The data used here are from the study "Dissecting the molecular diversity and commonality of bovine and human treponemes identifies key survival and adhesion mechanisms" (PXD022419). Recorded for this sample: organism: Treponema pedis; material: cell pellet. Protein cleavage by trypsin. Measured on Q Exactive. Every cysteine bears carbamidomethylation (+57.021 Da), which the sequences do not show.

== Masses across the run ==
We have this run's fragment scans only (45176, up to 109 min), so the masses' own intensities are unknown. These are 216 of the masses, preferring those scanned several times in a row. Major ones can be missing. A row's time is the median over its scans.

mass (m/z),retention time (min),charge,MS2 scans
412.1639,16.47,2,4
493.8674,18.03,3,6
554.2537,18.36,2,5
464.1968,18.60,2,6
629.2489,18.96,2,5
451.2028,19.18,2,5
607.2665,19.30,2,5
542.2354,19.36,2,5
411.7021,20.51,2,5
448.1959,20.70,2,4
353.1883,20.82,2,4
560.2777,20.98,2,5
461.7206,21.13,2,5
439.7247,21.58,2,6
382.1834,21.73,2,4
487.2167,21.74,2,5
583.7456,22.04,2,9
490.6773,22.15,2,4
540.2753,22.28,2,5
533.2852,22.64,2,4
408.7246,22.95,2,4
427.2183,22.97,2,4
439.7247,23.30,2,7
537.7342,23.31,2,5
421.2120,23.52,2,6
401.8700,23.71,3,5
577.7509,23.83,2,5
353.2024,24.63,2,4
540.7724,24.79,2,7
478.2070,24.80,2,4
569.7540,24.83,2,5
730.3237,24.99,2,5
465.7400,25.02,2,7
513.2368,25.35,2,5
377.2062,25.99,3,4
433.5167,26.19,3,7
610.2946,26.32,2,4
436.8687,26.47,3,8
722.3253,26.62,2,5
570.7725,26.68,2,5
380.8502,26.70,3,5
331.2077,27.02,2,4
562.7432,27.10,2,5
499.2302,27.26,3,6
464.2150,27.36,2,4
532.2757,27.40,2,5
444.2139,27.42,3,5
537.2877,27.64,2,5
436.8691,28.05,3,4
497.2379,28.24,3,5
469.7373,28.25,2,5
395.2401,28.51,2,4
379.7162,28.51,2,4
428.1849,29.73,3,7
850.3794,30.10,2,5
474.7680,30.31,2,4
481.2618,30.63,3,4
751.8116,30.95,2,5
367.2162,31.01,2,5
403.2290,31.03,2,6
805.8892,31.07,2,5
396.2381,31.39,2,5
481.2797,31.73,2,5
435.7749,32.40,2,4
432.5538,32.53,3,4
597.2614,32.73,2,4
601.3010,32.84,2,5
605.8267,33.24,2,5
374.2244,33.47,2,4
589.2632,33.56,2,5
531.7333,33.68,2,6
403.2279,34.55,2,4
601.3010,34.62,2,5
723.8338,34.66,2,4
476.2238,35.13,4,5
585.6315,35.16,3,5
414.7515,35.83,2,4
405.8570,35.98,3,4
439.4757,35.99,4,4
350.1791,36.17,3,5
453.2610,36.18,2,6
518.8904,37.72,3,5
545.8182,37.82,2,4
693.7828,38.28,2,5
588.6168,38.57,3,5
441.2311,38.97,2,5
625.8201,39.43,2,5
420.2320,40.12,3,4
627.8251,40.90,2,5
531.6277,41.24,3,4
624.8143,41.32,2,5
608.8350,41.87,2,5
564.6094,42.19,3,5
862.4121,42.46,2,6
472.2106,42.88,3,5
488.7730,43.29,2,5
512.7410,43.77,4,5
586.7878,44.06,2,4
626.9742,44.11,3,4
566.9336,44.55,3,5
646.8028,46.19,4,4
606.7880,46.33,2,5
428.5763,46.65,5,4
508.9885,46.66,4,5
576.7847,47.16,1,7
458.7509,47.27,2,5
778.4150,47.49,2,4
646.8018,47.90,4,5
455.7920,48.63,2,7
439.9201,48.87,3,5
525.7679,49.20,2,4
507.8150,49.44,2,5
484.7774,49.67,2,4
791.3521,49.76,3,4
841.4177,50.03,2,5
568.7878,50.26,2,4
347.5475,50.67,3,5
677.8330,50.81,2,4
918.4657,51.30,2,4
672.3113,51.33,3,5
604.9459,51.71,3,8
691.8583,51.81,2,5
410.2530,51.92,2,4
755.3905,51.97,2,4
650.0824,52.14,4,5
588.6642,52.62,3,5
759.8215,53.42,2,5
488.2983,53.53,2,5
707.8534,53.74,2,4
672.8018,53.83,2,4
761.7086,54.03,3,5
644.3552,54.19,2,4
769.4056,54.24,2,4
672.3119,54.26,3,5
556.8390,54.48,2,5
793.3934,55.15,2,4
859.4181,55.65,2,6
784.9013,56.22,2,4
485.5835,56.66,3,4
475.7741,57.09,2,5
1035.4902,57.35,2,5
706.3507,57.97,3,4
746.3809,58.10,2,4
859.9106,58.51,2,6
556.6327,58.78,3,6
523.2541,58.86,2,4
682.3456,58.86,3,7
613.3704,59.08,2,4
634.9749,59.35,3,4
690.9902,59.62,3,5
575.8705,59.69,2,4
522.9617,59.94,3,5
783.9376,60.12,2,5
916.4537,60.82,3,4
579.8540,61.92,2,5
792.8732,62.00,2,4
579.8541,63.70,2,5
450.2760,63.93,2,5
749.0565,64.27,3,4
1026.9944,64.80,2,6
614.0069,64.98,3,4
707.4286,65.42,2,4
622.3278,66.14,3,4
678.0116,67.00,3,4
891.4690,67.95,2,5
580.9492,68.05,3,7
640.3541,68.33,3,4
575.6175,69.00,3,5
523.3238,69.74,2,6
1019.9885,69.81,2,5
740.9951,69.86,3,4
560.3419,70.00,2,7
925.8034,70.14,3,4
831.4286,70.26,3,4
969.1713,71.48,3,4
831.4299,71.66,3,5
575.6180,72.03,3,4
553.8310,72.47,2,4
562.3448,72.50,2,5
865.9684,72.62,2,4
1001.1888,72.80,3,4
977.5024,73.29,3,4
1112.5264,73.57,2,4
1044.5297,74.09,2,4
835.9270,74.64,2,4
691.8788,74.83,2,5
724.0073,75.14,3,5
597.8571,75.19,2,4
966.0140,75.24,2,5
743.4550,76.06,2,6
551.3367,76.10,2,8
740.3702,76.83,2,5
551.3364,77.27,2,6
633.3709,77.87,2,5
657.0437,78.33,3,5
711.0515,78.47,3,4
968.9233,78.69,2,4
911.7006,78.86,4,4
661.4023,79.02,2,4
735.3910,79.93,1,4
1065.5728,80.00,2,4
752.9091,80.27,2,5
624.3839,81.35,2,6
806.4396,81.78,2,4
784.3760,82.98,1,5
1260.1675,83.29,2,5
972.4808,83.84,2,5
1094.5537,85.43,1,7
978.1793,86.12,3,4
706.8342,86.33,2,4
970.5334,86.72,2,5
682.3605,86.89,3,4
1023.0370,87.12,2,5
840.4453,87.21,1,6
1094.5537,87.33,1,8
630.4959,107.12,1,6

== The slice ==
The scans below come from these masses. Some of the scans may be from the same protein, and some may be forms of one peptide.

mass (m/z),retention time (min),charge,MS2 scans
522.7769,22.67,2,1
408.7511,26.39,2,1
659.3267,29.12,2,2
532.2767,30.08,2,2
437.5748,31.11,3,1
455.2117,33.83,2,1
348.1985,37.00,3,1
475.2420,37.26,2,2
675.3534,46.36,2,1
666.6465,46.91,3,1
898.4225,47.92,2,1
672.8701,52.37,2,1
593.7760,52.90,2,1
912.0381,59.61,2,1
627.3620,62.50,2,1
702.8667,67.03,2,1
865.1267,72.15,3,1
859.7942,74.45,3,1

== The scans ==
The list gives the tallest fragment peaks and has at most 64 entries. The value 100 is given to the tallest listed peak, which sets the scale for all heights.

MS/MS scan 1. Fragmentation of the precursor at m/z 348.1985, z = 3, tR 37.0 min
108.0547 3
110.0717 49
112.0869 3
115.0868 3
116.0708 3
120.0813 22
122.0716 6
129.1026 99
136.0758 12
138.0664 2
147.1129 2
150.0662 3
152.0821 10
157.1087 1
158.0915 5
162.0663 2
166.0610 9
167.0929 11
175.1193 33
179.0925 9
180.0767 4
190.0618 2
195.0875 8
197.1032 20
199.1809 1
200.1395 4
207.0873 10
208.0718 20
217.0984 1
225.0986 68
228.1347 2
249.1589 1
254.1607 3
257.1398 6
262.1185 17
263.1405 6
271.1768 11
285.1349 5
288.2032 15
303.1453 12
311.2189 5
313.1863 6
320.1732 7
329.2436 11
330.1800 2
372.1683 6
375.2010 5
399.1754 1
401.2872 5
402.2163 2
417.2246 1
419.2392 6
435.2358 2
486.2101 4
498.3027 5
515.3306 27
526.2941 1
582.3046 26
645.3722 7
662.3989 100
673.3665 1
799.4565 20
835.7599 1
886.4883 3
Best hit: GVSHFNILR - 0.99
From: Oligopeptide ABC transporter permease (TPE_2091, S5ZW66, Treponema pedis)
Explained peaks:
108.0547 3 unassigned
110.0717 49 immonium H
112.0869 3 immonium R-NH3
115.0868 3 unassigned
116.0708 3 unassigned
120.0813 22 immonium F
122.0716 6 unassigned
129.1026 99 a2
136.0758 12 unassigned
138.0664 2 unassigned
147.1129 2 unassigned
150.0662 3 unassigned
152.0821 10 unassigned
157.1087 1 y1-H2O
158.0915 5 y1-NH3
162.0663 2 unassigned
166.0610 9 unassigned
167.0929 11 unassigned
175.1193 33 y1
179.0925 9 unassigned
180.0767 4 unassigned
190.0618 2 unassigned
195.0875 8 unassigned
197.1032 20 internal SH-CO
199.1809 1 unassigned
200.1395 4 internal NI-CO
207.0873 10 internal SH-H2O
208.0718 20 unassigned
217.0984 1 unassigned
225.0986 68 internal SH
228.1347 2 internal NI
249.1589 1 unassigned
254.1607 3 unassigned
257.1398 6 internal HF-CO
262.1185 17 internal FN
263.1405 6 unassigned
271.1768 11 y2-NH3
285.1349 5 internal HF
288.2032 15 y2
303.1453 12 unassigned
311.2189 5 unassigned
313.1863 6 unassigned
320.1732 7 unassigned
329.2436 11 unassigned
330.1800 2 unassigned
372.1683 6 internal SHF
375.2010 5 internal FNI
399.1754 1 internal HFN
401.2872 5 y3
402.2163 2 unassigned
417.2246 1 unassigned
419.2392 6 unassigned
435.2358 2 y7-NH3²⁺
486.2101 4 internal SHFN
498.3027 5 y4-NH3
515.3306 27 y4
526.2941 1 unassigned
582.3046 26 unassigned
645.3722 7 y5-NH3
662.3989 100 y5
673.3665 1 unassigned
799.4565 20 y6
835.7599 1 unassigned
886.4883 3 y7

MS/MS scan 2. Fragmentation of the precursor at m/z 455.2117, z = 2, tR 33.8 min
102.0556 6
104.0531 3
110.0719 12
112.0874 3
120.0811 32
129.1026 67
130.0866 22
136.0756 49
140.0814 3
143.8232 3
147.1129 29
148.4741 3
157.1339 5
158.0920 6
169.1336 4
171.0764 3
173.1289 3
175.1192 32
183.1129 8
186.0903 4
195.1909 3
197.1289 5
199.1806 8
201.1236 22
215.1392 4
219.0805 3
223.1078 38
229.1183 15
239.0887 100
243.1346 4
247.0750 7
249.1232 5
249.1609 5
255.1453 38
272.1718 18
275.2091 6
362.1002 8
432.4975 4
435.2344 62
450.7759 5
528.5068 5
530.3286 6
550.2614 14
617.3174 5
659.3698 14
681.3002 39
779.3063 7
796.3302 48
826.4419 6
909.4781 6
Best hit: IDMDYPR - 0.99
From: ABC transporter (TPE_0936, S5ZLH7, Treponema pedis)
Explained peaks:
102.0556 6 unassigned
104.0531 3 immonium M
110.0719 12 unassigned
112.0874 3 immonium R-NH3
120.0811 32 unassigned
129.1026 67 unassigned
130.0866 22 unassigned
136.0756 49 immonium Y
140.0814 3 unassigned
143.8232 3 unassigned
147.1129 29 unassigned
148.4741 3 unassigned
157.1339 5 unassigned
158.0920 6 y1-NH3
169.1336 4 unassigned
171.0764 3 unassigned
173.1289 3 unassigned
175.1192 32 y1
183.1129 8 unassigned
186.0903 4 unassigned
195.1909 3 unassigned
197.1289 5 unassigned
199.1806 8 unassigned
201.1236 22 a2
215.1392 4 unassigned
219.0805 3 internal DM-CO
223.1078 38 unassigned
229.1183 15 b2
239.0887 100 unassigned
243.1346 4 unassigned
247.0750 7 internal DM
249.1232 5 unassigned
249.1609 5 unassigned
255.1453 38 y2-NH3
272.1718 18 y2
275.2091 6 unassigned
362.1002 8 internal DMD
432.4975 4 unassigned
435.2344 62 y3
450.7759 5 unassigned
528.5068 5 unassigned
530.3286 6 unassigned
550.2614 14 y4
617.3174 5 unassigned
659.3698 14 unassigned
681.3002 39 y5
779.3063 7 y6-NH3
796.3302 48 y6
826.4419 6 unassigned
909.4781 6 unassigned

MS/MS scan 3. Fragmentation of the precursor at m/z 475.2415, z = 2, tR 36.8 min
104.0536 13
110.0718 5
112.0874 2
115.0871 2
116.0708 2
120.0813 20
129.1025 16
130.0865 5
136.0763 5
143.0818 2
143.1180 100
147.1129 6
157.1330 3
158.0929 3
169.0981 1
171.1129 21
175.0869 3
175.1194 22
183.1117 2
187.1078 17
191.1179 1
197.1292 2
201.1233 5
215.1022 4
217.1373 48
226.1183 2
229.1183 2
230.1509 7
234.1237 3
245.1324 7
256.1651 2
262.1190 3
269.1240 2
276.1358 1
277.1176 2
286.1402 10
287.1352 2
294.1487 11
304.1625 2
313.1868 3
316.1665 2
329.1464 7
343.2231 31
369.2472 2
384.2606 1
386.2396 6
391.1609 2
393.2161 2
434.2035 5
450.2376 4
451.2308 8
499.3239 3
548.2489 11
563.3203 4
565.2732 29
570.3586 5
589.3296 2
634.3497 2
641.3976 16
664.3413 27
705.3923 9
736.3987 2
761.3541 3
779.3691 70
Best hit: GIDVNFER - 0.99
From: Outer membrane protein beta-barrel domain-containing protein (TPE_0030, S5ZWZ6, Treponema pedis)
Explained peaks:
104.0536 13 unassigned
110.0718 5 unassigned
112.0874 2 immonium R-NH3
115.0871 2 unassigned
116.0708 2 unassigned
120.0813 20 immonium F
129.1025 16 unassigned
130.0865 5 unassigned
136.0763 5 unassigned
143.0818 2 unassigned
143.1180 100 a2
147.1129 6 unassigned
157.1330 3 unassigned
158.0929 3 y1-NH3
169.0981 1 unassigned
171.1129 21 b2
175.0869 3 unassigned
175.1194 22 y1
183.1117 2 unassigned
187.1078 17 internal DV-CO
191.1179 1 unassigned
197.1292 2 unassigned
201.1233 5 internal ID-CO
215.1022 4 internal DV
217.1373 48 unassigned
226.1183 2 unassigned
229.1183 2 internal ID
230.1509 7 unassigned
234.1237 3 internal NF-CO
245.1324 7 unassigned
256.1651 2 unassigned
262.1190 3 internal NF
269.1240 2 unassigned
276.1358 1 unassigned
277.1176 2 internal FE
286.1402 10 b3
287.1352 2 y2-NH3
294.1487 11 unassigned
304.1625 2 y2
313.1868 3 unassigned
316.1665 2 unassigned
329.1464 7 internal DVN
343.2231 31 unassigned
369.2472 2 unassigned
384.2606 1 unassigned
386.2396 6 unassigned
391.1609 2 internal NFE
393.2161 2 unassigned
434.2035 5 y3-NH3
450.2376 4 unassigned
451.2308 8 y3
499.3239 3 unassigned
548.2489 11 y4-NH3
563.3203 4 unassigned
565.2732 29 y4
570.3586 5 unassigned
589.3296 2 unassigned
634.3497 2 unassigned
641.3976 16 unassigned
664.3413 27 y5
705.3923 9 unassigned
736.3987 2 unassigned
761.3541 3 y6-H2O
779.3691 70 y6
Likely also present: MIAALGVM[+15.9949]K, 2+, precursor 475.27. Ions: y1 147.11, b2 245.13, y2 294.15, b3 316.17, y3 393.22, y4 450.24, y5 563.32, y7 705.39

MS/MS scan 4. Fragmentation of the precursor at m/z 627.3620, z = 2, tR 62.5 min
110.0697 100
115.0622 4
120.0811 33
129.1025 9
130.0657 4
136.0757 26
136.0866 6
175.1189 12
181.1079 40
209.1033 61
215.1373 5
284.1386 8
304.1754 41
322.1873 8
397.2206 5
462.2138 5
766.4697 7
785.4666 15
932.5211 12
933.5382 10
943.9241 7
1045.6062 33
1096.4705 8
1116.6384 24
Best hit: HALFPWLTLR - 0.99
From: ABC transporter (TPE_0936, S5ZLH7, Treponema pedis)
Explained peaks:
110.0697 100 immonium H
115.0622 4 unassigned
120.0811 33 immonium F
129.1025 9 unassigned
130.0657 4 unassigned
136.0757 26 unassigned
136.0866 6 unassigned
175.1189 12 y1
181.1079 40 a2
209.1033 61 b2
215.1373 5 internal LT
284.1386 8 internal PW
304.1754 41 b3-H2O
322.1873 8 b3
397.2206 5 internal PWL
462.2138 5 unassigned
766.4697 7 unassigned
785.4666 15 y6
932.5211 12 unassigned
933.5382 10 unassigned
943.9241 7 unassigned
1045.6062 33 unassigned
1096.4705 8 unassigned
1116.6384 24 unassigned

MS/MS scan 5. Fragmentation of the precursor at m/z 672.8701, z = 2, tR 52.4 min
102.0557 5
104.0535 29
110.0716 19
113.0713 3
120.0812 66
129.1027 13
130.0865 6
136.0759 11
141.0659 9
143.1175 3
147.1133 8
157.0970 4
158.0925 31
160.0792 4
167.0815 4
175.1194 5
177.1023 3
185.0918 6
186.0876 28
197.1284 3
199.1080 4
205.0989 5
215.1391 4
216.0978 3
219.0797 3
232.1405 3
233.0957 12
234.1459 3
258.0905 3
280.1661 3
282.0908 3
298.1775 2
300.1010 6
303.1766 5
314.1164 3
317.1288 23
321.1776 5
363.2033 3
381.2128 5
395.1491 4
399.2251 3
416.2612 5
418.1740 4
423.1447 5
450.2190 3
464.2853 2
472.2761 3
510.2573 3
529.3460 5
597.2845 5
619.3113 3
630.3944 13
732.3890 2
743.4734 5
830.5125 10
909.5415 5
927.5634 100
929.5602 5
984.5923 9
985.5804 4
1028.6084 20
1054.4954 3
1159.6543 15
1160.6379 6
Best hit: NAMTPSLTLLAGR - 0.99
From: Oligopeptide ABC transporter permease (TPE_2091, S5ZW66, Treponema pedis)
Explained peaks:
102.0557 5 unassigned
104.0535 29 immonium M
110.0716 19 unassigned
113.0713 3 unassigned
120.0812 66 unassigned
129.1027 13 unassigned
130.0865 6 unassigned
136.0759 11 unassigned
141.0659 9 unassigned
143.1175 3 unassigned
147.1133 8 unassigned
157.0970 4 internal PS-CO
158.0925 31 a2
160.0792 4 unassigned
167.0815 4 internal PS-H2O
175.1194 5 y1
177.1023 3 unassigned
185.0918 6 internal PS
186.0876 28 b2
197.1284 3 internal LT-H2O
199.1080 4 internal TP
205.0989 5 internal MT-CO
215.1391 4 internal LT
216.0978 3 unassigned
219.0797 3 unassigned
232.1405 3 y2
233.0957 12 internal MT
234.1459 3 unassigned
258.0905 3 unassigned
280.1661 3 internal PSL-H2O
282.0908 3 unassigned
298.1775 2 internal PSL
300.1010 6 b3-NH3
303.1766 5 y3
314.1164 3 unassigned
317.1288 23 b3
321.1776 5 unassigned
363.2033 3 unassigned
381.2128 5 unassigned
395.1491 4 unassigned
399.2251 3 internal TPSL
416.2612 5 y4
418.1740 4 b4
423.1447 5 unassigned
450.2190 3 unassigned
464.2853 2 y9²⁺
472.2761 3 unassigned
510.2573 3 unassigned
529.3460 5 y5
597.2845 5 unassigned
619.3113 3 unassigned
630.3944 13 y6
732.3890 2 unassigned
743.4734 5 y7
830.5125 10 y8
909.5415 5 y9-H2O
927.5634 100 y9
929.5602 5 unassigned
984.5923 9 unassigned
985.5804 4 unassigned
1028.6084 20 y10
1054.4954 3 unassigned
1159.6543 15 y11
1160.6379 6 unassigned

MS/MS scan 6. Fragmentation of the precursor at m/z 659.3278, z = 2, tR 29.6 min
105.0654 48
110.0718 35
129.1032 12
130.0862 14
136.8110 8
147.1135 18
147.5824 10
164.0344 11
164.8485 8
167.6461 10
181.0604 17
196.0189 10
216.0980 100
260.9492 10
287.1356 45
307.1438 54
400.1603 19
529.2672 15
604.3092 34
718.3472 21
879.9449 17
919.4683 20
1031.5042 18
Best hit: SQAAELNPSICK - 0.99
From: UDP-N-acetylglucosamine--N-acetylmuramyl-(pentapeptide) pyrophosphoryl-undecaprenol N-acetylglucosamine transferase (murG, S5ZWT2, Treponema pedis)
Explained peaks:
105.0654 48 unassigned
110.0718 35 unassigned
129.1032 12 y1-H2O
130.0862 14 y1-NH3
136.8110 8 unassigned
147.1135 18 y1
147.5824 10 unassigned
164.0344 11 unassigned
164.8485 8 unassigned
167.6461 10 unassigned
181.0604 17 unassigned
196.0189 10 unassigned
216.0980 100 b2
260.9492 10 unassigned
287.1356 45 b3
307.1438 54 y2
400.1603 19 unassigned
529.2672 15 unassigned
604.3092 34 y5
718.3472 21 y6
879.9449 17 unassigned
919.4683 20 unassigned
1031.5042 18 y9

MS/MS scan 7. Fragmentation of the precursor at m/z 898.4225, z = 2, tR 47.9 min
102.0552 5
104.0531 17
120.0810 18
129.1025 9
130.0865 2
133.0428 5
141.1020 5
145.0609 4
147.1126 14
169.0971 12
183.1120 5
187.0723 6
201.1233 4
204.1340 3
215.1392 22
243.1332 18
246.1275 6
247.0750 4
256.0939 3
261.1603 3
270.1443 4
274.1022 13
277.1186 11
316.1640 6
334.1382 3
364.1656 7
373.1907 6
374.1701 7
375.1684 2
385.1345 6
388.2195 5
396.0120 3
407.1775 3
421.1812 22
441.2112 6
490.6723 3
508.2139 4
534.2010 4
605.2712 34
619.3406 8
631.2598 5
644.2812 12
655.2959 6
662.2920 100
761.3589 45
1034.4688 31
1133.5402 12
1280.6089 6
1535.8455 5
Best hit: IESGEFVCIVGPSGCGK - 0.99
From: ABC transporter (TPE_0936, S5ZLH7, Treponema pedis)
Explained peaks:
102.0552 5 immonium E
104.0531 17 unassigned
120.0810 18 immonium F
129.1025 9 y1-H2O
130.0865 2 y1-NH3
133.0428 5 immonium C(cam)
141.1020 5 unassigned
145.0609 4 internal SG
147.1126 14 y1
169.0971 12 unassigned
183.1120 5 unassigned
187.0723 6 internal GE
201.1233 4 unassigned
204.1340 3 y2
215.1392 22 a2
243.1332 18 b2
246.1275 6 unassigned
247.0750 4 unassigned
256.0939 3 internal ESG-H2O
261.1603 3 unassigned
270.1443 4 unassigned
274.1022 13 internal ESG
277.1186 11 internal EF
316.1640 6 unassigned
334.1382 3 internal GEF
364.1656 7 y3
373.1907 6 internal VCI
374.1701 7 unassigned
375.1684 2 unassigned
385.1345 6 unassigned
388.2195 5 unassigned
396.0120 3 unassigned
407.1775 3 unassigned
421.1812 22 y4
441.2112 6 unassigned
490.6723 3 unassigned
508.2139 4 y5
534.2010 4 unassigned
605.2712 34 y6
619.3406 8 unassigned
631.2598 5 unassigned
644.2812 12 y7-H2O
655.2959 6 unassigned
662.2920 100 y7
761.3589 45 y8
1034.4688 31 y10
1133.5402 12 y11
1280.6089 6 y12
1535.8455 5 unassigned

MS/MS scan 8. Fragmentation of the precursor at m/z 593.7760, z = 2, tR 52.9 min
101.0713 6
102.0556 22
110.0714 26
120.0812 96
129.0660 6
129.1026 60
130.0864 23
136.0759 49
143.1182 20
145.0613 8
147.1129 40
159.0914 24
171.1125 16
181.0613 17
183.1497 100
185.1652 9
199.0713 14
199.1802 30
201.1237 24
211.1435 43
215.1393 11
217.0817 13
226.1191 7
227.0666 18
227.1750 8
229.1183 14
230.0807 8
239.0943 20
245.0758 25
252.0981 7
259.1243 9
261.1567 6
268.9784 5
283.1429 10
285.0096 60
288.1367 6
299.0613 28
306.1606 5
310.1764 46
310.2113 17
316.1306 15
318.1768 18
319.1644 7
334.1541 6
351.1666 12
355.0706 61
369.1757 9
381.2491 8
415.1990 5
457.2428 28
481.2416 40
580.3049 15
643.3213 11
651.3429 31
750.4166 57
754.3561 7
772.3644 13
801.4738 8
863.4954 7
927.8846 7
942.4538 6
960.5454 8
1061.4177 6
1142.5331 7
Best hit: EDAVEWFYK - 0.99
From: Uncharacterized protein (TPE_0738, S6A854, Treponema pedis)
Explained peaks:
101.0713 6 unassigned
102.0556 22 a1
110.0714 26 unassigned
120.0812 96 immonium F
129.0660 6 unassigned
129.1026 60 y1-H2O
130.0864 23 y1-NH3
136.0759 49 immonium Y
143.1182 20 unassigned
145.0613 8 unassigned
147.1129 40 y1
159.0914 24 immonium W
171.1125 16 unassigned
181.0613 17 unassigned
183.1497 100 unassigned
185.1652 9 unassigned
199.0713 14 unassigned
199.1802 30 unassigned
201.1237 24 unassigned
211.1435 43 unassigned
215.1393 11 unassigned
217.0817 13 a2
226.1191 7 unassigned
227.0666 18 b2-H2O
227.1750 8 unassigned
229.1183 14 unassigned
230.0807 8 unassigned
239.0943 20 unassigned
245.0758 25 b2
252.0981 7 unassigned
259.1243 9 unassigned
261.1567 6 unassigned
268.9784 5 unassigned
283.1429 10 unassigned
285.0096 60 unassigned
288.1367 6 unassigned
299.0613 28 unassigned
306.1606 5 unassigned
310.1764 46 y2
310.2113 17 unassigned
316.1306 15 unassigned
318.1768 18 unassigned
319.1644 7 unassigned
334.1541 6 unassigned
351.1666 12 unassigned
355.0706 61 unassigned
369.1757 9 unassigned
381.2491 8 unassigned
415.1990 5 internal VEW
457.2428 28 y3
481.2416 40 unassigned
580.3049 15 unassigned
643.3213 11 y4
651.3429 31 unassigned
750.4166 57 unassigned
754.3561 7 y5-H2O
772.3644 13 y5
801.4738 8 unassigned
863.4954 7 unassigned
927.8846 7 unassigned
942.4538 6 unassigned
960.5454 8 unassigned
1061.4177 6 unassigned
1142.5331 7 unassigned
Likely also present: LLPIVAVYGNK, 2+, precursor 593.87. Ions: b2 227.18, y2 261.16, y3 318.18, y4 481.24, y5 580.30, y6 651.34, y7 750.42, y8 863.50, y9 960.55

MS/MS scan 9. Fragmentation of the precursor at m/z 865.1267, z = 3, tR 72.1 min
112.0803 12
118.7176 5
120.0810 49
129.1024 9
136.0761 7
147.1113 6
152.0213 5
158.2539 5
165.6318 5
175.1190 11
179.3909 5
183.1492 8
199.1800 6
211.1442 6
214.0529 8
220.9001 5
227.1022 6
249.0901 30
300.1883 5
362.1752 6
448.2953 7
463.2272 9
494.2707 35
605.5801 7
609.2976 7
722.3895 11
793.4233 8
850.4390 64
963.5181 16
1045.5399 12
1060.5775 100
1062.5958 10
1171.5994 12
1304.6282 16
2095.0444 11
Best hit: TM[+15.9949]ITKPEVFLLDEPLGALDAFTR - 0.99
From: ABC transporter (TPE_0936, S5ZLH7, Treponema pedis)
Explained peaks:
112.0803 12 unassigned
118.7176 5 unassigned
120.0810 49 immonium F
129.1024 9 unassigned
136.0761 7 unassigned
147.1113 6 unassigned
152.0213 5 unassigned
158.2539 5 unassigned
165.6318 5 unassigned
175.1190 11 y1
179.3909 5 unassigned
183.1492 8 internal PL-CO
199.1800 6 unassigned
211.1442 6 internal PL
214.0529 8 unassigned
220.9001 5 unassigned
227.1022 6 internal PE
249.0901 30 b2
300.1883 5 unassigned
362.1752 6 b3
448.2953 7 unassigned
463.2272 9 b4
494.2707 35 y4
605.5801 7 unassigned
609.2976 7 y5
722.3895 11 y6
793.4233 8 y7
850.4390 64 y8
963.5181 16 y9
1045.5399 12 b9-H2O
1060.5775 100 y10
1062.5958 10 unassigned
1171.5994 12 y11-H2O
1304.6282 16 y12
2095.0444 11 unassigned

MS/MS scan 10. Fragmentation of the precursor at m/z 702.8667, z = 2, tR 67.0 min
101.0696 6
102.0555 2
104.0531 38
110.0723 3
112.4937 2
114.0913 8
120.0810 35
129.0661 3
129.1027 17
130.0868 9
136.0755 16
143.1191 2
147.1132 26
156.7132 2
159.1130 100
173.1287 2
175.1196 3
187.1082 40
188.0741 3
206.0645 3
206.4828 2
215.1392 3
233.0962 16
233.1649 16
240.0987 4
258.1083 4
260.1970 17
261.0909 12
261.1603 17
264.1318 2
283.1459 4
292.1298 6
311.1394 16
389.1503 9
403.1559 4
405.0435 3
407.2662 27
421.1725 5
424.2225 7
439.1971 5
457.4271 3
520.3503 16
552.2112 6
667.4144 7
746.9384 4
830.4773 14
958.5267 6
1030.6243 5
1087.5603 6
Best hit: SVMEQYFIFLK - 0.99
From: Oligopeptide ABC transporter permease (TPE_2091, S5ZW66, Treponema pedis)
Explained peaks:
101.0696 6 immonium Q
102.0555 2 immonium E
104.0531 38 immonium M
110.0723 3 unassigned
112.4937 2 unassigned
114.0913 8 unassigned
120.0810 35 immonium F
129.0661 3 unassigned
129.1027 17 y1-H2O
130.0868 9 y1-NH3
136.0755 16 immonium Y
143.1191 2 unassigned
147.1132 26 y1
156.7132 2 unassigned
159.1130 100 a2
173.1287 2 unassigned
175.1196 3 unassigned
187.1082 40 b2
188.0741 3 unassigned
206.0645 3 unassigned
206.4828 2 unassigned
215.1392 3 unassigned
233.0962 16 internal ME-CO
233.1649 16 internal FI-CO
240.0987 4 internal EQ-H2O
258.1083 4 internal EQ
260.1970 17 y2
261.0909 12 internal ME
261.1603 17 internal FI
264.1318 2 unassigned
283.1459 4 internal YF-CO
292.1298 6 internal QY
311.1394 16 internal YF
389.1503 9 internal MEQ
403.1559 4 unassigned
405.0435 3 unassigned
407.2662 27 y3
421.1725 5 internal EQY
424.2225 7 internal YFI
439.1971 5 internal QYF
457.4271 3 unassigned
520.3503 16 y4
552.2112 6 internal MEQY
667.4144 7 y5
746.9384 4 unassigned
830.4773 14 y6
958.5267 6 unassigned
1030.6243 5 unassigned
1087.5603 6 unassigned

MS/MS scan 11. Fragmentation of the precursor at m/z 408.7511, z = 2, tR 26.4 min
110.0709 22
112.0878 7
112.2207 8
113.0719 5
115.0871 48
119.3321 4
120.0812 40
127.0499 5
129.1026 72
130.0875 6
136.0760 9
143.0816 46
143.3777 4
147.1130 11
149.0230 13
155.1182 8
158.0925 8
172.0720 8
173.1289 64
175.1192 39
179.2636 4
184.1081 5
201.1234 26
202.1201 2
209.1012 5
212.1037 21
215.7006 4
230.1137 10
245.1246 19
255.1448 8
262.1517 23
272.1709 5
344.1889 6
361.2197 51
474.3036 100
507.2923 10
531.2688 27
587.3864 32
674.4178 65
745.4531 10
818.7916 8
Best hit: AASIIVSR - 0.99
From: UDP-N-acetylglucosamine--N-acetylmuramyl-(pentapeptide) pyrophosphoryl-undecaprenol N-acetylglucosamine transferase (murG, S5ZWT2, Treponema pedis)
Explained peaks:
110.0709 22 unassigned
112.0878 7 immonium R-NH3
112.2207 8 unassigned
113.0719 5 unassigned
115.0871 48 a2
119.3321 4 unassigned
120.0812 40 unassigned
127.0499 5 unassigned
129.1026 72 unassigned
130.0875 6 unassigned
136.0760 9 unassigned
143.0816 46 b2
143.3777 4 unassigned
147.1130 11 unassigned
149.0230 13 unassigned
155.1182 8 unassigned
158.0925 8 y1-NH3
172.0720 8 unassigned
173.1289 64 internal SI-CO
175.1192 39 y1
179.2636 4 unassigned
184.1081 5 unassigned
201.1234 26 internal SI
202.1201 2 a3
209.1012 5 unassigned
212.1037 21 b3-H2O
215.7006 4 unassigned
230.1137 10 b3
245.1246 19 y2-NH3
255.1448 8 unassigned
262.1517 23 y2
272.1709 5 unassigned
344.1889 6 y3-NH3
361.2197 51 y3
474.3036 100 y4
507.2923 10 unassigned
531.2688 27 unassigned
587.3864 32 y5
674.4178 65 y6
745.4531 10 y7
818.7916 8 unassigned

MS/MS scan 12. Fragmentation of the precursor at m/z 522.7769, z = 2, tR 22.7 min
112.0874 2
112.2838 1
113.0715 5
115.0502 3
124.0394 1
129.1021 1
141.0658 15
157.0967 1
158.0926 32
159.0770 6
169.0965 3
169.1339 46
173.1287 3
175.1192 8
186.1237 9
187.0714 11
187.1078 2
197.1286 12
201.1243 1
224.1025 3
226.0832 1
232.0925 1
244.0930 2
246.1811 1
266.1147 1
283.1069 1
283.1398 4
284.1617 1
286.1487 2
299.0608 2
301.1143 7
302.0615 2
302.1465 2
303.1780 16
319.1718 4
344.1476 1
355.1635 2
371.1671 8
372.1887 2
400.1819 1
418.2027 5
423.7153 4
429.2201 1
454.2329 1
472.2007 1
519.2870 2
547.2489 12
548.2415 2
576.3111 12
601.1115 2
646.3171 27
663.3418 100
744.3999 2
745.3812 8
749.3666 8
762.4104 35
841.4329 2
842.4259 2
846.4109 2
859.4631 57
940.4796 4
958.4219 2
Best hit: NAPVSGSIGSR - 0.99
From: Oligopeptide ABC transporter permease (TPE_2091, S5ZW66, Treponema pedis)
Explained peaks:
112.0874 2 immonium R-NH3
112.2838 1 unassigned
113.0715 5 unassigned
115.0502 3 unassigned
124.0394 1 unassigned
129.1021 1 unassigned
141.0658 15 unassigned
157.0967 1 unassigned
158.0926 32 a2
159.0770 6 unassigned
169.0965 3 internal AP
169.1339 46 internal PV-CO
173.1287 3 internal SI-CO
175.1192 8 y1
186.1237 9 unassigned
187.0714 11 unassigned
187.1078 2 internal VS
197.1286 12 internal PV
201.1243 1 internal SI
224.1025 3 unassigned
226.0832 1 unassigned
232.0925 1 internal SGS
244.0930 2 unassigned
246.1811 1 unassigned
266.1147 1 b3-NH3
283.1069 1 unassigned
283.1398 4 b3
284.1617 1 internal PVS
286.1487 2 unassigned
299.0608 2 unassigned
301.1143 7 unassigned
302.0615 2 unassigned
302.1465 2 y3-NH3
303.1780 16 unassigned
319.1718 4 y3
344.1476 1 unassigned
355.1635 2 unassigned
371.1671 8 unassigned
372.1887 2 unassigned
400.1819 1 unassigned
418.2027 5 unassigned
423.7153 4 unassigned
429.2201 1 unassigned
454.2329 1 unassigned
472.2007 1 unassigned
519.2870 2 y5
547.2489 12 unassigned
548.2415 2 unassigned
576.3111 12 y6
601.1115 2 unassigned
646.3171 27 y7-NH3
663.3418 100 y7
744.3999 2 y8-H2O
745.3812 8 y8-NH3
749.3666 8 unassigned
762.4104 35 y8
841.4329 2 unassigned
842.4259 2 unassigned
846.4109 2 unassigned
859.4631 57 y9
940.4796 4 unassigned
958.4219 2 unassigned
Likely also present: GENVVEDAGR, 2+, precursor 523.25. Ions: b2 187.07, b3 301.11, y3 303.18, b4 400.18, y4 418.20, y5 547.25

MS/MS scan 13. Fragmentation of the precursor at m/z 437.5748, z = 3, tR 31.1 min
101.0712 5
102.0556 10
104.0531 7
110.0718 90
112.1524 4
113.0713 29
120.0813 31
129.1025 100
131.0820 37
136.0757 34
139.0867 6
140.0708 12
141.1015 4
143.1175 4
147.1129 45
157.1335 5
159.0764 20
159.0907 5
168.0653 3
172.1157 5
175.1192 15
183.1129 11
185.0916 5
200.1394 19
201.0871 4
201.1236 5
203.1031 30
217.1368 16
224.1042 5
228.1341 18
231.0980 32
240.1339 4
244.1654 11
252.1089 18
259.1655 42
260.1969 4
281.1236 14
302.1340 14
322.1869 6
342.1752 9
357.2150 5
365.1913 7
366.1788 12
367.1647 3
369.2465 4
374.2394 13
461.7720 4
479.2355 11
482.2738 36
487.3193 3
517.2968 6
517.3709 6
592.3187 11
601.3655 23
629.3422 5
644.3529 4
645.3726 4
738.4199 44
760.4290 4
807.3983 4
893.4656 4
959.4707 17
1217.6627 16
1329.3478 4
Best hit: GTTEALHNINLK - 0.99
From: ABC transporter (TPE_0936, S5ZLH7, Treponema pedis)
Explained peaks:
101.0712 5 unassigned
102.0556 10 immonium E
104.0531 7 unassigned
110.0718 90 immonium H
112.1524 4 unassigned
113.0713 29 unassigned
120.0813 31 unassigned
129.1025 100 y1-H2O
131.0820 37 a2
136.0757 34 unassigned
139.0867 6 unassigned
140.0708 12 unassigned
141.1015 4 unassigned
143.1175 4 unassigned
147.1129 45 y1
157.1335 5 unassigned
159.0764 20 b2
159.0907 5 unassigned
168.0653 3 unassigned
172.1157 5 unassigned
175.1192 15 unassigned
183.1129 11 unassigned
185.0916 5 unassigned
200.1394 19 unassigned
201.0871 4 unassigned
201.1236 5 unassigned
203.1031 30 unassigned
217.1368 16 unassigned
224.1042 5 unassigned
228.1341 18 unassigned
231.0980 32 unassigned
240.1339 4 unassigned
244.1654 11 y4²⁺
252.1089 18 unassigned
259.1655 42 unassigned
260.1969 4 y2
281.1236 14 unassigned
302.1340 14 internal TEA
322.1869 6 internal ALH
342.1752 9 internal NIN
357.2150 5 y3-NH3
365.1913 7 internal LHN
366.1788 12 unassigned
367.1647 3 unassigned
369.2465 4 unassigned
374.2394 13 y3
461.7720 4 y8²⁺
479.2355 11 internal HNIN
482.2738 36 unassigned
487.3193 3 y4
517.2968 6 y9-H2O²⁺
517.3709 6 unassigned
592.3187 11 unassigned
601.3655 23 y5
629.3422 5 unassigned
644.3529 4 unassigned
645.3726 4 unassigned
738.4199 44 y6
760.4290 4 unassigned
807.3983 4 unassigned
893.4656 4 unassigned
959.4707 17 unassigned
1217.6627 16 unassigned
1329.3478 4 unassigned

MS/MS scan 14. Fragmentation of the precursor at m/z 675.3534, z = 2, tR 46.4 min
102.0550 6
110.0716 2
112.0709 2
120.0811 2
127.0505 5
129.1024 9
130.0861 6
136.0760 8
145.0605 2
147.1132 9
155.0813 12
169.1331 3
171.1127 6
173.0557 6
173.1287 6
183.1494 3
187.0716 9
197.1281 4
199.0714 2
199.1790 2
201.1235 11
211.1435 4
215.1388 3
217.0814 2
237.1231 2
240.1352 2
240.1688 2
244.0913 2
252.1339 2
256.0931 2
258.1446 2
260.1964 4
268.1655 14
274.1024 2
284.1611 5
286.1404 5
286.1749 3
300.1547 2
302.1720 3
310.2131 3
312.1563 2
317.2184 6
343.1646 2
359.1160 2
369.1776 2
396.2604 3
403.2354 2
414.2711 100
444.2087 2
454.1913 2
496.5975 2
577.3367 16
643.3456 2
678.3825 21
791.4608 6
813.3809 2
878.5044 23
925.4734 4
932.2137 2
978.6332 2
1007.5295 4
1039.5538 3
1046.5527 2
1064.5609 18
Best hit: GDLGESITYPGLK - 0.99
From: Oligopeptide ABC transporter permease (TPE_2091, S5ZW66, Treponema pedis)
Explained peaks:
102.0550 6 immonium E
110.0716 2 unassigned
112.0709 2 unassigned
120.0811 2 unassigned
127.0505 5 unassigned
129.1024 9 y1-H2O
130.0861 6 y1-NH3
136.0760 8 immonium Y
145.0605 2 a2
147.1132 9 y1
155.0813 12 internal PG
169.1331 3 unassigned
171.1127 6 internal LG
173.0557 6 b2
173.1287 6 internal SI-CO
183.1494 3 unassigned
187.0716 9 internal GE
197.1281 4 internal IT-H2O
199.0714 2 internal ES-H2O
199.1790 2 unassigned
201.1235 11 internal SI
211.1435 4 unassigned
215.1388 3 internal IT
217.0814 2 internal ES
237.1231 2 unassigned
240.1352 2 unassigned
240.1688 2 unassigned
244.0913 2 unassigned
252.1339 2 unassigned
256.0931 2 internal GES-H2O
258.1446 2 a3
260.1964 4 y2
268.1655 14 internal PGL
274.1024 2 internal GES
284.1611 5 internal SIT-H2O
286.1404 5 b3
286.1749 3 unassigned
300.1547 2 internal LGE
302.1720 3 internal SIT
310.2131 3 unassigned
312.1563 2 unassigned
317.2184 6 y3
343.1646 2 b4
359.1160 2 unassigned
369.1776 2 unassigned
396.2604 3 y4-H2O
403.2354 2 unassigned
414.2711 100 y4
444.2087 2 unassigned
454.1913 2 b5-H2O
496.5975 2 unassigned
577.3367 16 y5
643.3456 2 unassigned
678.3825 21 y6
791.4608 6 y7
813.3809 2 unassigned
878.5044 23 y8
925.4734 4 unassigned
932.2137 2 unassigned
978.6332 2 unassigned
1007.5295 4 y9
1039.5538 3 unassigned
1046.5527 2 y10-H2O
1064.5609 18 y10

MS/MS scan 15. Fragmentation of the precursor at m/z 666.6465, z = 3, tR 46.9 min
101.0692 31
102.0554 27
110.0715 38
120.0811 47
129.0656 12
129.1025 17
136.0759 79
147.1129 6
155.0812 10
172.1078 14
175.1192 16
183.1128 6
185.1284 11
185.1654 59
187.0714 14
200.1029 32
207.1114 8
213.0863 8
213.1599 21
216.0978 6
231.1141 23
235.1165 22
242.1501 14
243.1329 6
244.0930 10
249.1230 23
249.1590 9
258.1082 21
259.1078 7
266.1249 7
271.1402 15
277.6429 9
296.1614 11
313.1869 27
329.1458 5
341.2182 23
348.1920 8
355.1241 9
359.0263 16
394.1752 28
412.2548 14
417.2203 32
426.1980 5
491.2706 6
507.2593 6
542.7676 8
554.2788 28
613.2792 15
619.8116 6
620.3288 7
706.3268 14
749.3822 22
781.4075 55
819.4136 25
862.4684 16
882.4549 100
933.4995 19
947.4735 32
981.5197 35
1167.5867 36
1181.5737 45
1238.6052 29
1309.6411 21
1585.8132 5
Best hit: EFETFYPHQLSGGMAQR - 0.90
From: ABC transporter (TPE_0936, S5ZLH7, Treponema pedis)
Explained peaks:
101.0692 31 immonium Q
102.0554 27 a1
110.0715 38 immonium H
120.0811 47 immonium F
129.0656 12 unassigned
129.1025 17 unassigned
136.0759 79 immonium Y
147.1129 6 unassigned
155.0812 10 unassigned
172.1078 14 unassigned
175.1192 16 y1
183.1128 6 unassigned
185.1284 11 unassigned
185.1654 59 unassigned
187.0714 14 unassigned
200.1029 32 unassigned
207.1114 8 unassigned
213.0863 8 unassigned
213.1599 21 unassigned
216.0978 6 unassigned
231.1141 23 unassigned
235.1165 22 unassigned
242.1501 14 unassigned
243.1329 6 unassigned
244.0930 10 unassigned
249.1230 23 a2
249.1590 9 unassigned
258.1082 21 unassigned
259.1078 7 b2-H2O
266.1249 7 unassigned
271.1402 15 unassigned
277.6429 9 unassigned
296.1614 11 unassigned
313.1869 27 unassigned
329.1458 5 unassigned
341.2182 23 unassigned
348.1920 8 unassigned
355.1241 9 unassigned
359.0263 16 unassigned
394.1752 28 unassigned
412.2548 14 unassigned
417.2203 32 unassigned
426.1980 5 unassigned
491.2706 6 unassigned
507.2593 6 unassigned
542.7676 8 y10²⁺
554.2788 28 unassigned
613.2792 15 unassigned
619.8116 6 unassigned
620.3288 7 unassigned
706.3268 14 y7
749.3822 22 unassigned
781.4075 55 unassigned
819.4136 25 y8
862.4684 16 unassigned
882.4549 100 unassigned
933.4995 19 unassigned
947.4735 32 y9
981.5197 35 unassigned
1167.5867 36 unassigned
1181.5737 45 y11
1238.6052 29 unassigned
1309.6411 21 unassigned
1585.8132 5 unassigned
Likely also present: VGNEAIELLSCK, 2+, precursor 666.85. Ions: y1 147.11, b3 271.14, y3 394.18, y4 507.26, y6 749.38, y7 862.47, y8 933.50

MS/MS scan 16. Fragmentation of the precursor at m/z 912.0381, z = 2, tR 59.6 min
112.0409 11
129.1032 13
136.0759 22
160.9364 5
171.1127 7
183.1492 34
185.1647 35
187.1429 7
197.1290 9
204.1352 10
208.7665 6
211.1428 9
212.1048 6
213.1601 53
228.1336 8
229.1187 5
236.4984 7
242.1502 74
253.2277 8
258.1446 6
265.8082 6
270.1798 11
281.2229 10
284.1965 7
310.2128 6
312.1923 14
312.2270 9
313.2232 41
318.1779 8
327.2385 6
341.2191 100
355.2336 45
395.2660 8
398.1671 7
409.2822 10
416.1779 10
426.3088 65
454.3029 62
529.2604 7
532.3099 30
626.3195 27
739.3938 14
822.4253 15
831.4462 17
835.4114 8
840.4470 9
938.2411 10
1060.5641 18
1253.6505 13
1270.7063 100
Best hit: LVAGLVPITQGEITLNGK - 0.99
From: ABC transporter (TPE_0936, S5ZLH7, Treponema pedis)
Explained peaks:
112.0409 11 unassigned
129.1032 13 y1-H2O
136.0759 22 unassigned
160.9364 5 unassigned
171.1127 7 internal VA
183.1492 34 internal PI-CO
185.1647 35 a2
187.1429 7 unassigned
197.1290 9 internal VP
204.1352 10 y2
208.7665 6 unassigned
211.1428 9 internal PI
212.1048 6 unassigned
213.1601 53 b2
228.1336 8 internal LN
229.1187 5 unassigned
236.4984 7 unassigned
242.1502 74 internal AGL
253.2277 8 unassigned
258.1446 6 unassigned
265.8082 6 unassigned
270.1798 11 internal GLV
281.2229 10 unassigned
284.1965 7 b3
310.2128 6 internal LVP
312.1923 14 internal PIT
312.2270 9 unassigned
313.2232 41 a4
318.1779 8 y3
327.2385 6 unassigned
341.2191 100 b4
355.2336 45 unassigned
395.2660 8 unassigned
398.1671 7 unassigned
409.2822 10 unassigned
416.1779 10 internal TQGE
426.3088 65 a5
454.3029 62 b5
529.2604 7 unassigned
532.3099 30 y5
626.3195 27 internal PITQGE
739.3938 14 unassigned
822.4253 15 unassigned
831.4462 17 unassigned
835.4114 8 unassigned
840.4470 9 unassigned
938.2411 10 unassigned
1060.5641 18 y10
1253.6505 13 unassigned
1270.7063 100 y12

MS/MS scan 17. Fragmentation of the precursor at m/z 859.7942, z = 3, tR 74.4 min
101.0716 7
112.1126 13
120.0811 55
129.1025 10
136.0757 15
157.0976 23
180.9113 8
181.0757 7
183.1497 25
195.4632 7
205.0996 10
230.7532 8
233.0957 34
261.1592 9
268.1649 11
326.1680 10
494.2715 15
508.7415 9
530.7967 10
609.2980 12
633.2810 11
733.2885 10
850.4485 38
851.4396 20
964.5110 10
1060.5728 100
Compared with scan 9, this peptide measures about 16.00 Da lighter. Recurring here: that scan's y4, y5, y8 and y10. Moved by the same mass: scan 9's b2 to 233.10.
Best hit: TMITKPEVFLLDEPLGALDAFTR - 0.60
From: ABC transporter (TPE_0936, S5ZLH7, Treponema pedis), if the peptide is right
Explained peaks:
101.0716 7 unassigned
112.1126 13 unassigned
120.0811 55 immonium F
129.1025 10 unassigned
136.0757 15 unassigned
157.0976 23 unassigned
180.9113 8 unassigned
181.0757 7 unassigned
183.1497 25 unassigned
195.4632 7 unassigned
205.0996 10 a2
230.7532 8 unassigned
233.0957 34 b2
261.1592 9 internal FL
268.1649 11 internal PLG
326.1680 10 unassigned
494.2715 15 y4
508.7415 9 unassigned
530.7967 10 y10²⁺
609.2980 12 y5
633.2810 11 unassigned
733.2885 10 unassigned
850.4485 38 y8
851.4396 20 unassigned
964.5110 10 unassigned
1060.5728 100 y10

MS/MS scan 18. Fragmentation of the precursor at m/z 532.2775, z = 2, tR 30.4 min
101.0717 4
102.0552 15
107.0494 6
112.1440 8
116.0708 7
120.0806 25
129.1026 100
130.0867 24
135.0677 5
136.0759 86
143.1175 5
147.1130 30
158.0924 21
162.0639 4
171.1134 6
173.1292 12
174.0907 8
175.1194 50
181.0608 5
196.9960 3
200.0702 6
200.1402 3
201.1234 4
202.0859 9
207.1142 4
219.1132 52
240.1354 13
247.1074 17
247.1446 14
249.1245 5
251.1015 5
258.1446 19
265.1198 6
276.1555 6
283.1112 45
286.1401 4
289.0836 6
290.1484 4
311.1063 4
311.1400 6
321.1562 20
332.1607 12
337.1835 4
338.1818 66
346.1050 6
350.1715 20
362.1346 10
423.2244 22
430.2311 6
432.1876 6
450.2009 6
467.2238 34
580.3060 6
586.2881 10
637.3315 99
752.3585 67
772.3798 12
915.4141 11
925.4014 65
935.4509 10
Best hit: KYSVYFEK - 0.99
From: DUF4261 domain-containing protein (TPE_1322, S5ZMI9, Treponema pedis)
Explained peaks:
101.0717 4 unassigned
102.0552 15 immonium E
107.0494 6 unassigned
112.1440 8 unassigned
116.0708 7 unassigned
120.0806 25 immonium F
129.1026 100 y1-H2O
130.0867 24 y1-NH3
135.0677 5 unassigned
136.0759 86 immonium Y
143.1175 5 unassigned
147.1130 30 y1
158.0924 21 unassigned
162.0639 4 unassigned
171.1134 6 unassigned
173.1292 12 unassigned
174.0907 8 unassigned
175.1194 50 unassigned
181.0608 5 unassigned
196.9960 3 unassigned
200.0702 6 unassigned
200.1402 3 unassigned
201.1234 4 unassigned
202.0859 9 unassigned
207.1142 4 unassigned
219.1132 52 unassigned
240.1354 13 unassigned
247.1074 17 unassigned
247.1446 14 unassigned
249.1245 5 unassigned
251.1015 5 unassigned
258.1446 19 y2-H2O
265.1198 6 unassigned
276.1555 6 y2
283.1112 45 unassigned
286.1401 4 unassigned
289.0836 6 unassigned
290.1484 4 unassigned
311.1063 4 unassigned
311.1400 6 unassigned
321.1562 20 unassigned
332.1607 12 internal YSV-H2O
337.1835 4 unassigned
338.1818 66 unassigned
346.1050 6 unassigned
350.1715 20 internal YSV
362.1346 10 unassigned
423.2244 22 y3
430.2311 6 unassigned
432.1876 6 unassigned
450.2009 6 unassigned
467.2238 34 unassigned
580.3060 6 unassigned
586.2881 10 y4
637.3315 99 unassigned
752.3585 67 unassigned
772.3798 12 unassigned
915.4141 11 unassigned
925.4014 65 unassigned
935.4509 10 y7
Likely also present: M[+15.9949]YDGIEYR, 2+, precursor 531.73. Ions: y1 175.12, b2 311.11, y2 338.18, y3 467.22, y4 580.31, y5 637.33, y6 752.36

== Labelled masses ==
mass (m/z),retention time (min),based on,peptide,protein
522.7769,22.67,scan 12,NAPVSGSIGSR,Oligopeptide ABC transporter permease (S5ZW66)
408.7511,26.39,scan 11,AASIIVSR,murG
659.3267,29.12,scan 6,SQAAELNPSICK,murG
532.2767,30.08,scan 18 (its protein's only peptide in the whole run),KYSVYFEK,DUF4261 domain-containing protein (S5ZMI9) (rests on one peptide)
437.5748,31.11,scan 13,GTTEALHNINLK,ABC transporter (S5ZLH7)
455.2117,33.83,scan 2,IDMDYPR,ABC transporter (S5ZLH7)
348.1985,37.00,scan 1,GVSHFNILR,Oligopeptide ABC transporter permease (S5ZW66)
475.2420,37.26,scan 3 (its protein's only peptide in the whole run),GIDVNFER,Outer membrane protein beta-barrel domain-containing protein (S5ZWZ6) (rests on one peptide)
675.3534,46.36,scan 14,GDLGESITYPGLK,Oligopeptide ABC transporter permease (S5ZW66)
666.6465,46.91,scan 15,EFETFYPHQLSGGMAQR,ABC transporter (S5ZLH7)
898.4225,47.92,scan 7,IESGEFVCIVGPSGCGK,ABC transporter (S5ZLH7)
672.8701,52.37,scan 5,NAMTPSLTLLAGR,Oligopeptide ABC transporter permease (S5ZW66)
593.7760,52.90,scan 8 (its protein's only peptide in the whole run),EDAVEWFYK,Uncharacterized protein (S6A854) (rests on one peptide)
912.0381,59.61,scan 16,LVAGLVPITQGEITLNGK,ABC transporter (S5ZLH7)
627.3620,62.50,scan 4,HALFPWLTLR,ABC transporter (S5ZLH7)
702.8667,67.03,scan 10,SVMEQYFIFLK,Oligopeptide ABC transporter permease (S5ZW66)
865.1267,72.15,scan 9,TM[+15.9949]ITKPEVFLLDEPLGALDAFTR,ABC transporter (S5ZLH7)
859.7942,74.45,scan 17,TMITKPEVFLLDEPLGALDAFTR (uncertain),"ABC transporter (S5ZLH7), if the peptide is right"

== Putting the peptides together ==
- Scans 1, 5, 10, 12 and 14: 5 peptides of Oligopeptide ABC transporter permease (TPE_2091, S5ZW66, Treponema pedis). These scans cover residues 60-70, 76-88, 96-106, 215-223 and 229-241 of its 310 residues.
- Scans 2, 4, 7, 9, 13, 15 and 16: 7 peptides of ABC transporter (TPE_0936, S5ZLH7, Treponema pedis). These scans cover residues 29-57, 63-80, 96-105, 136-152, 158-180 and 232-238 of its 260 residues. Scan 17 may belong here too.
- Scans 6 and 11: 2 peptides of UDP-N-acetylglucosamine--N-acetylmuramyl-(pentapeptide) pyrophosphoryl-undecaprenol N-acetylglucosamine transferase (murG, S5ZWT2, Treponema pedis). These scans cover residues 247-258 and 276-283 of its 382 residues.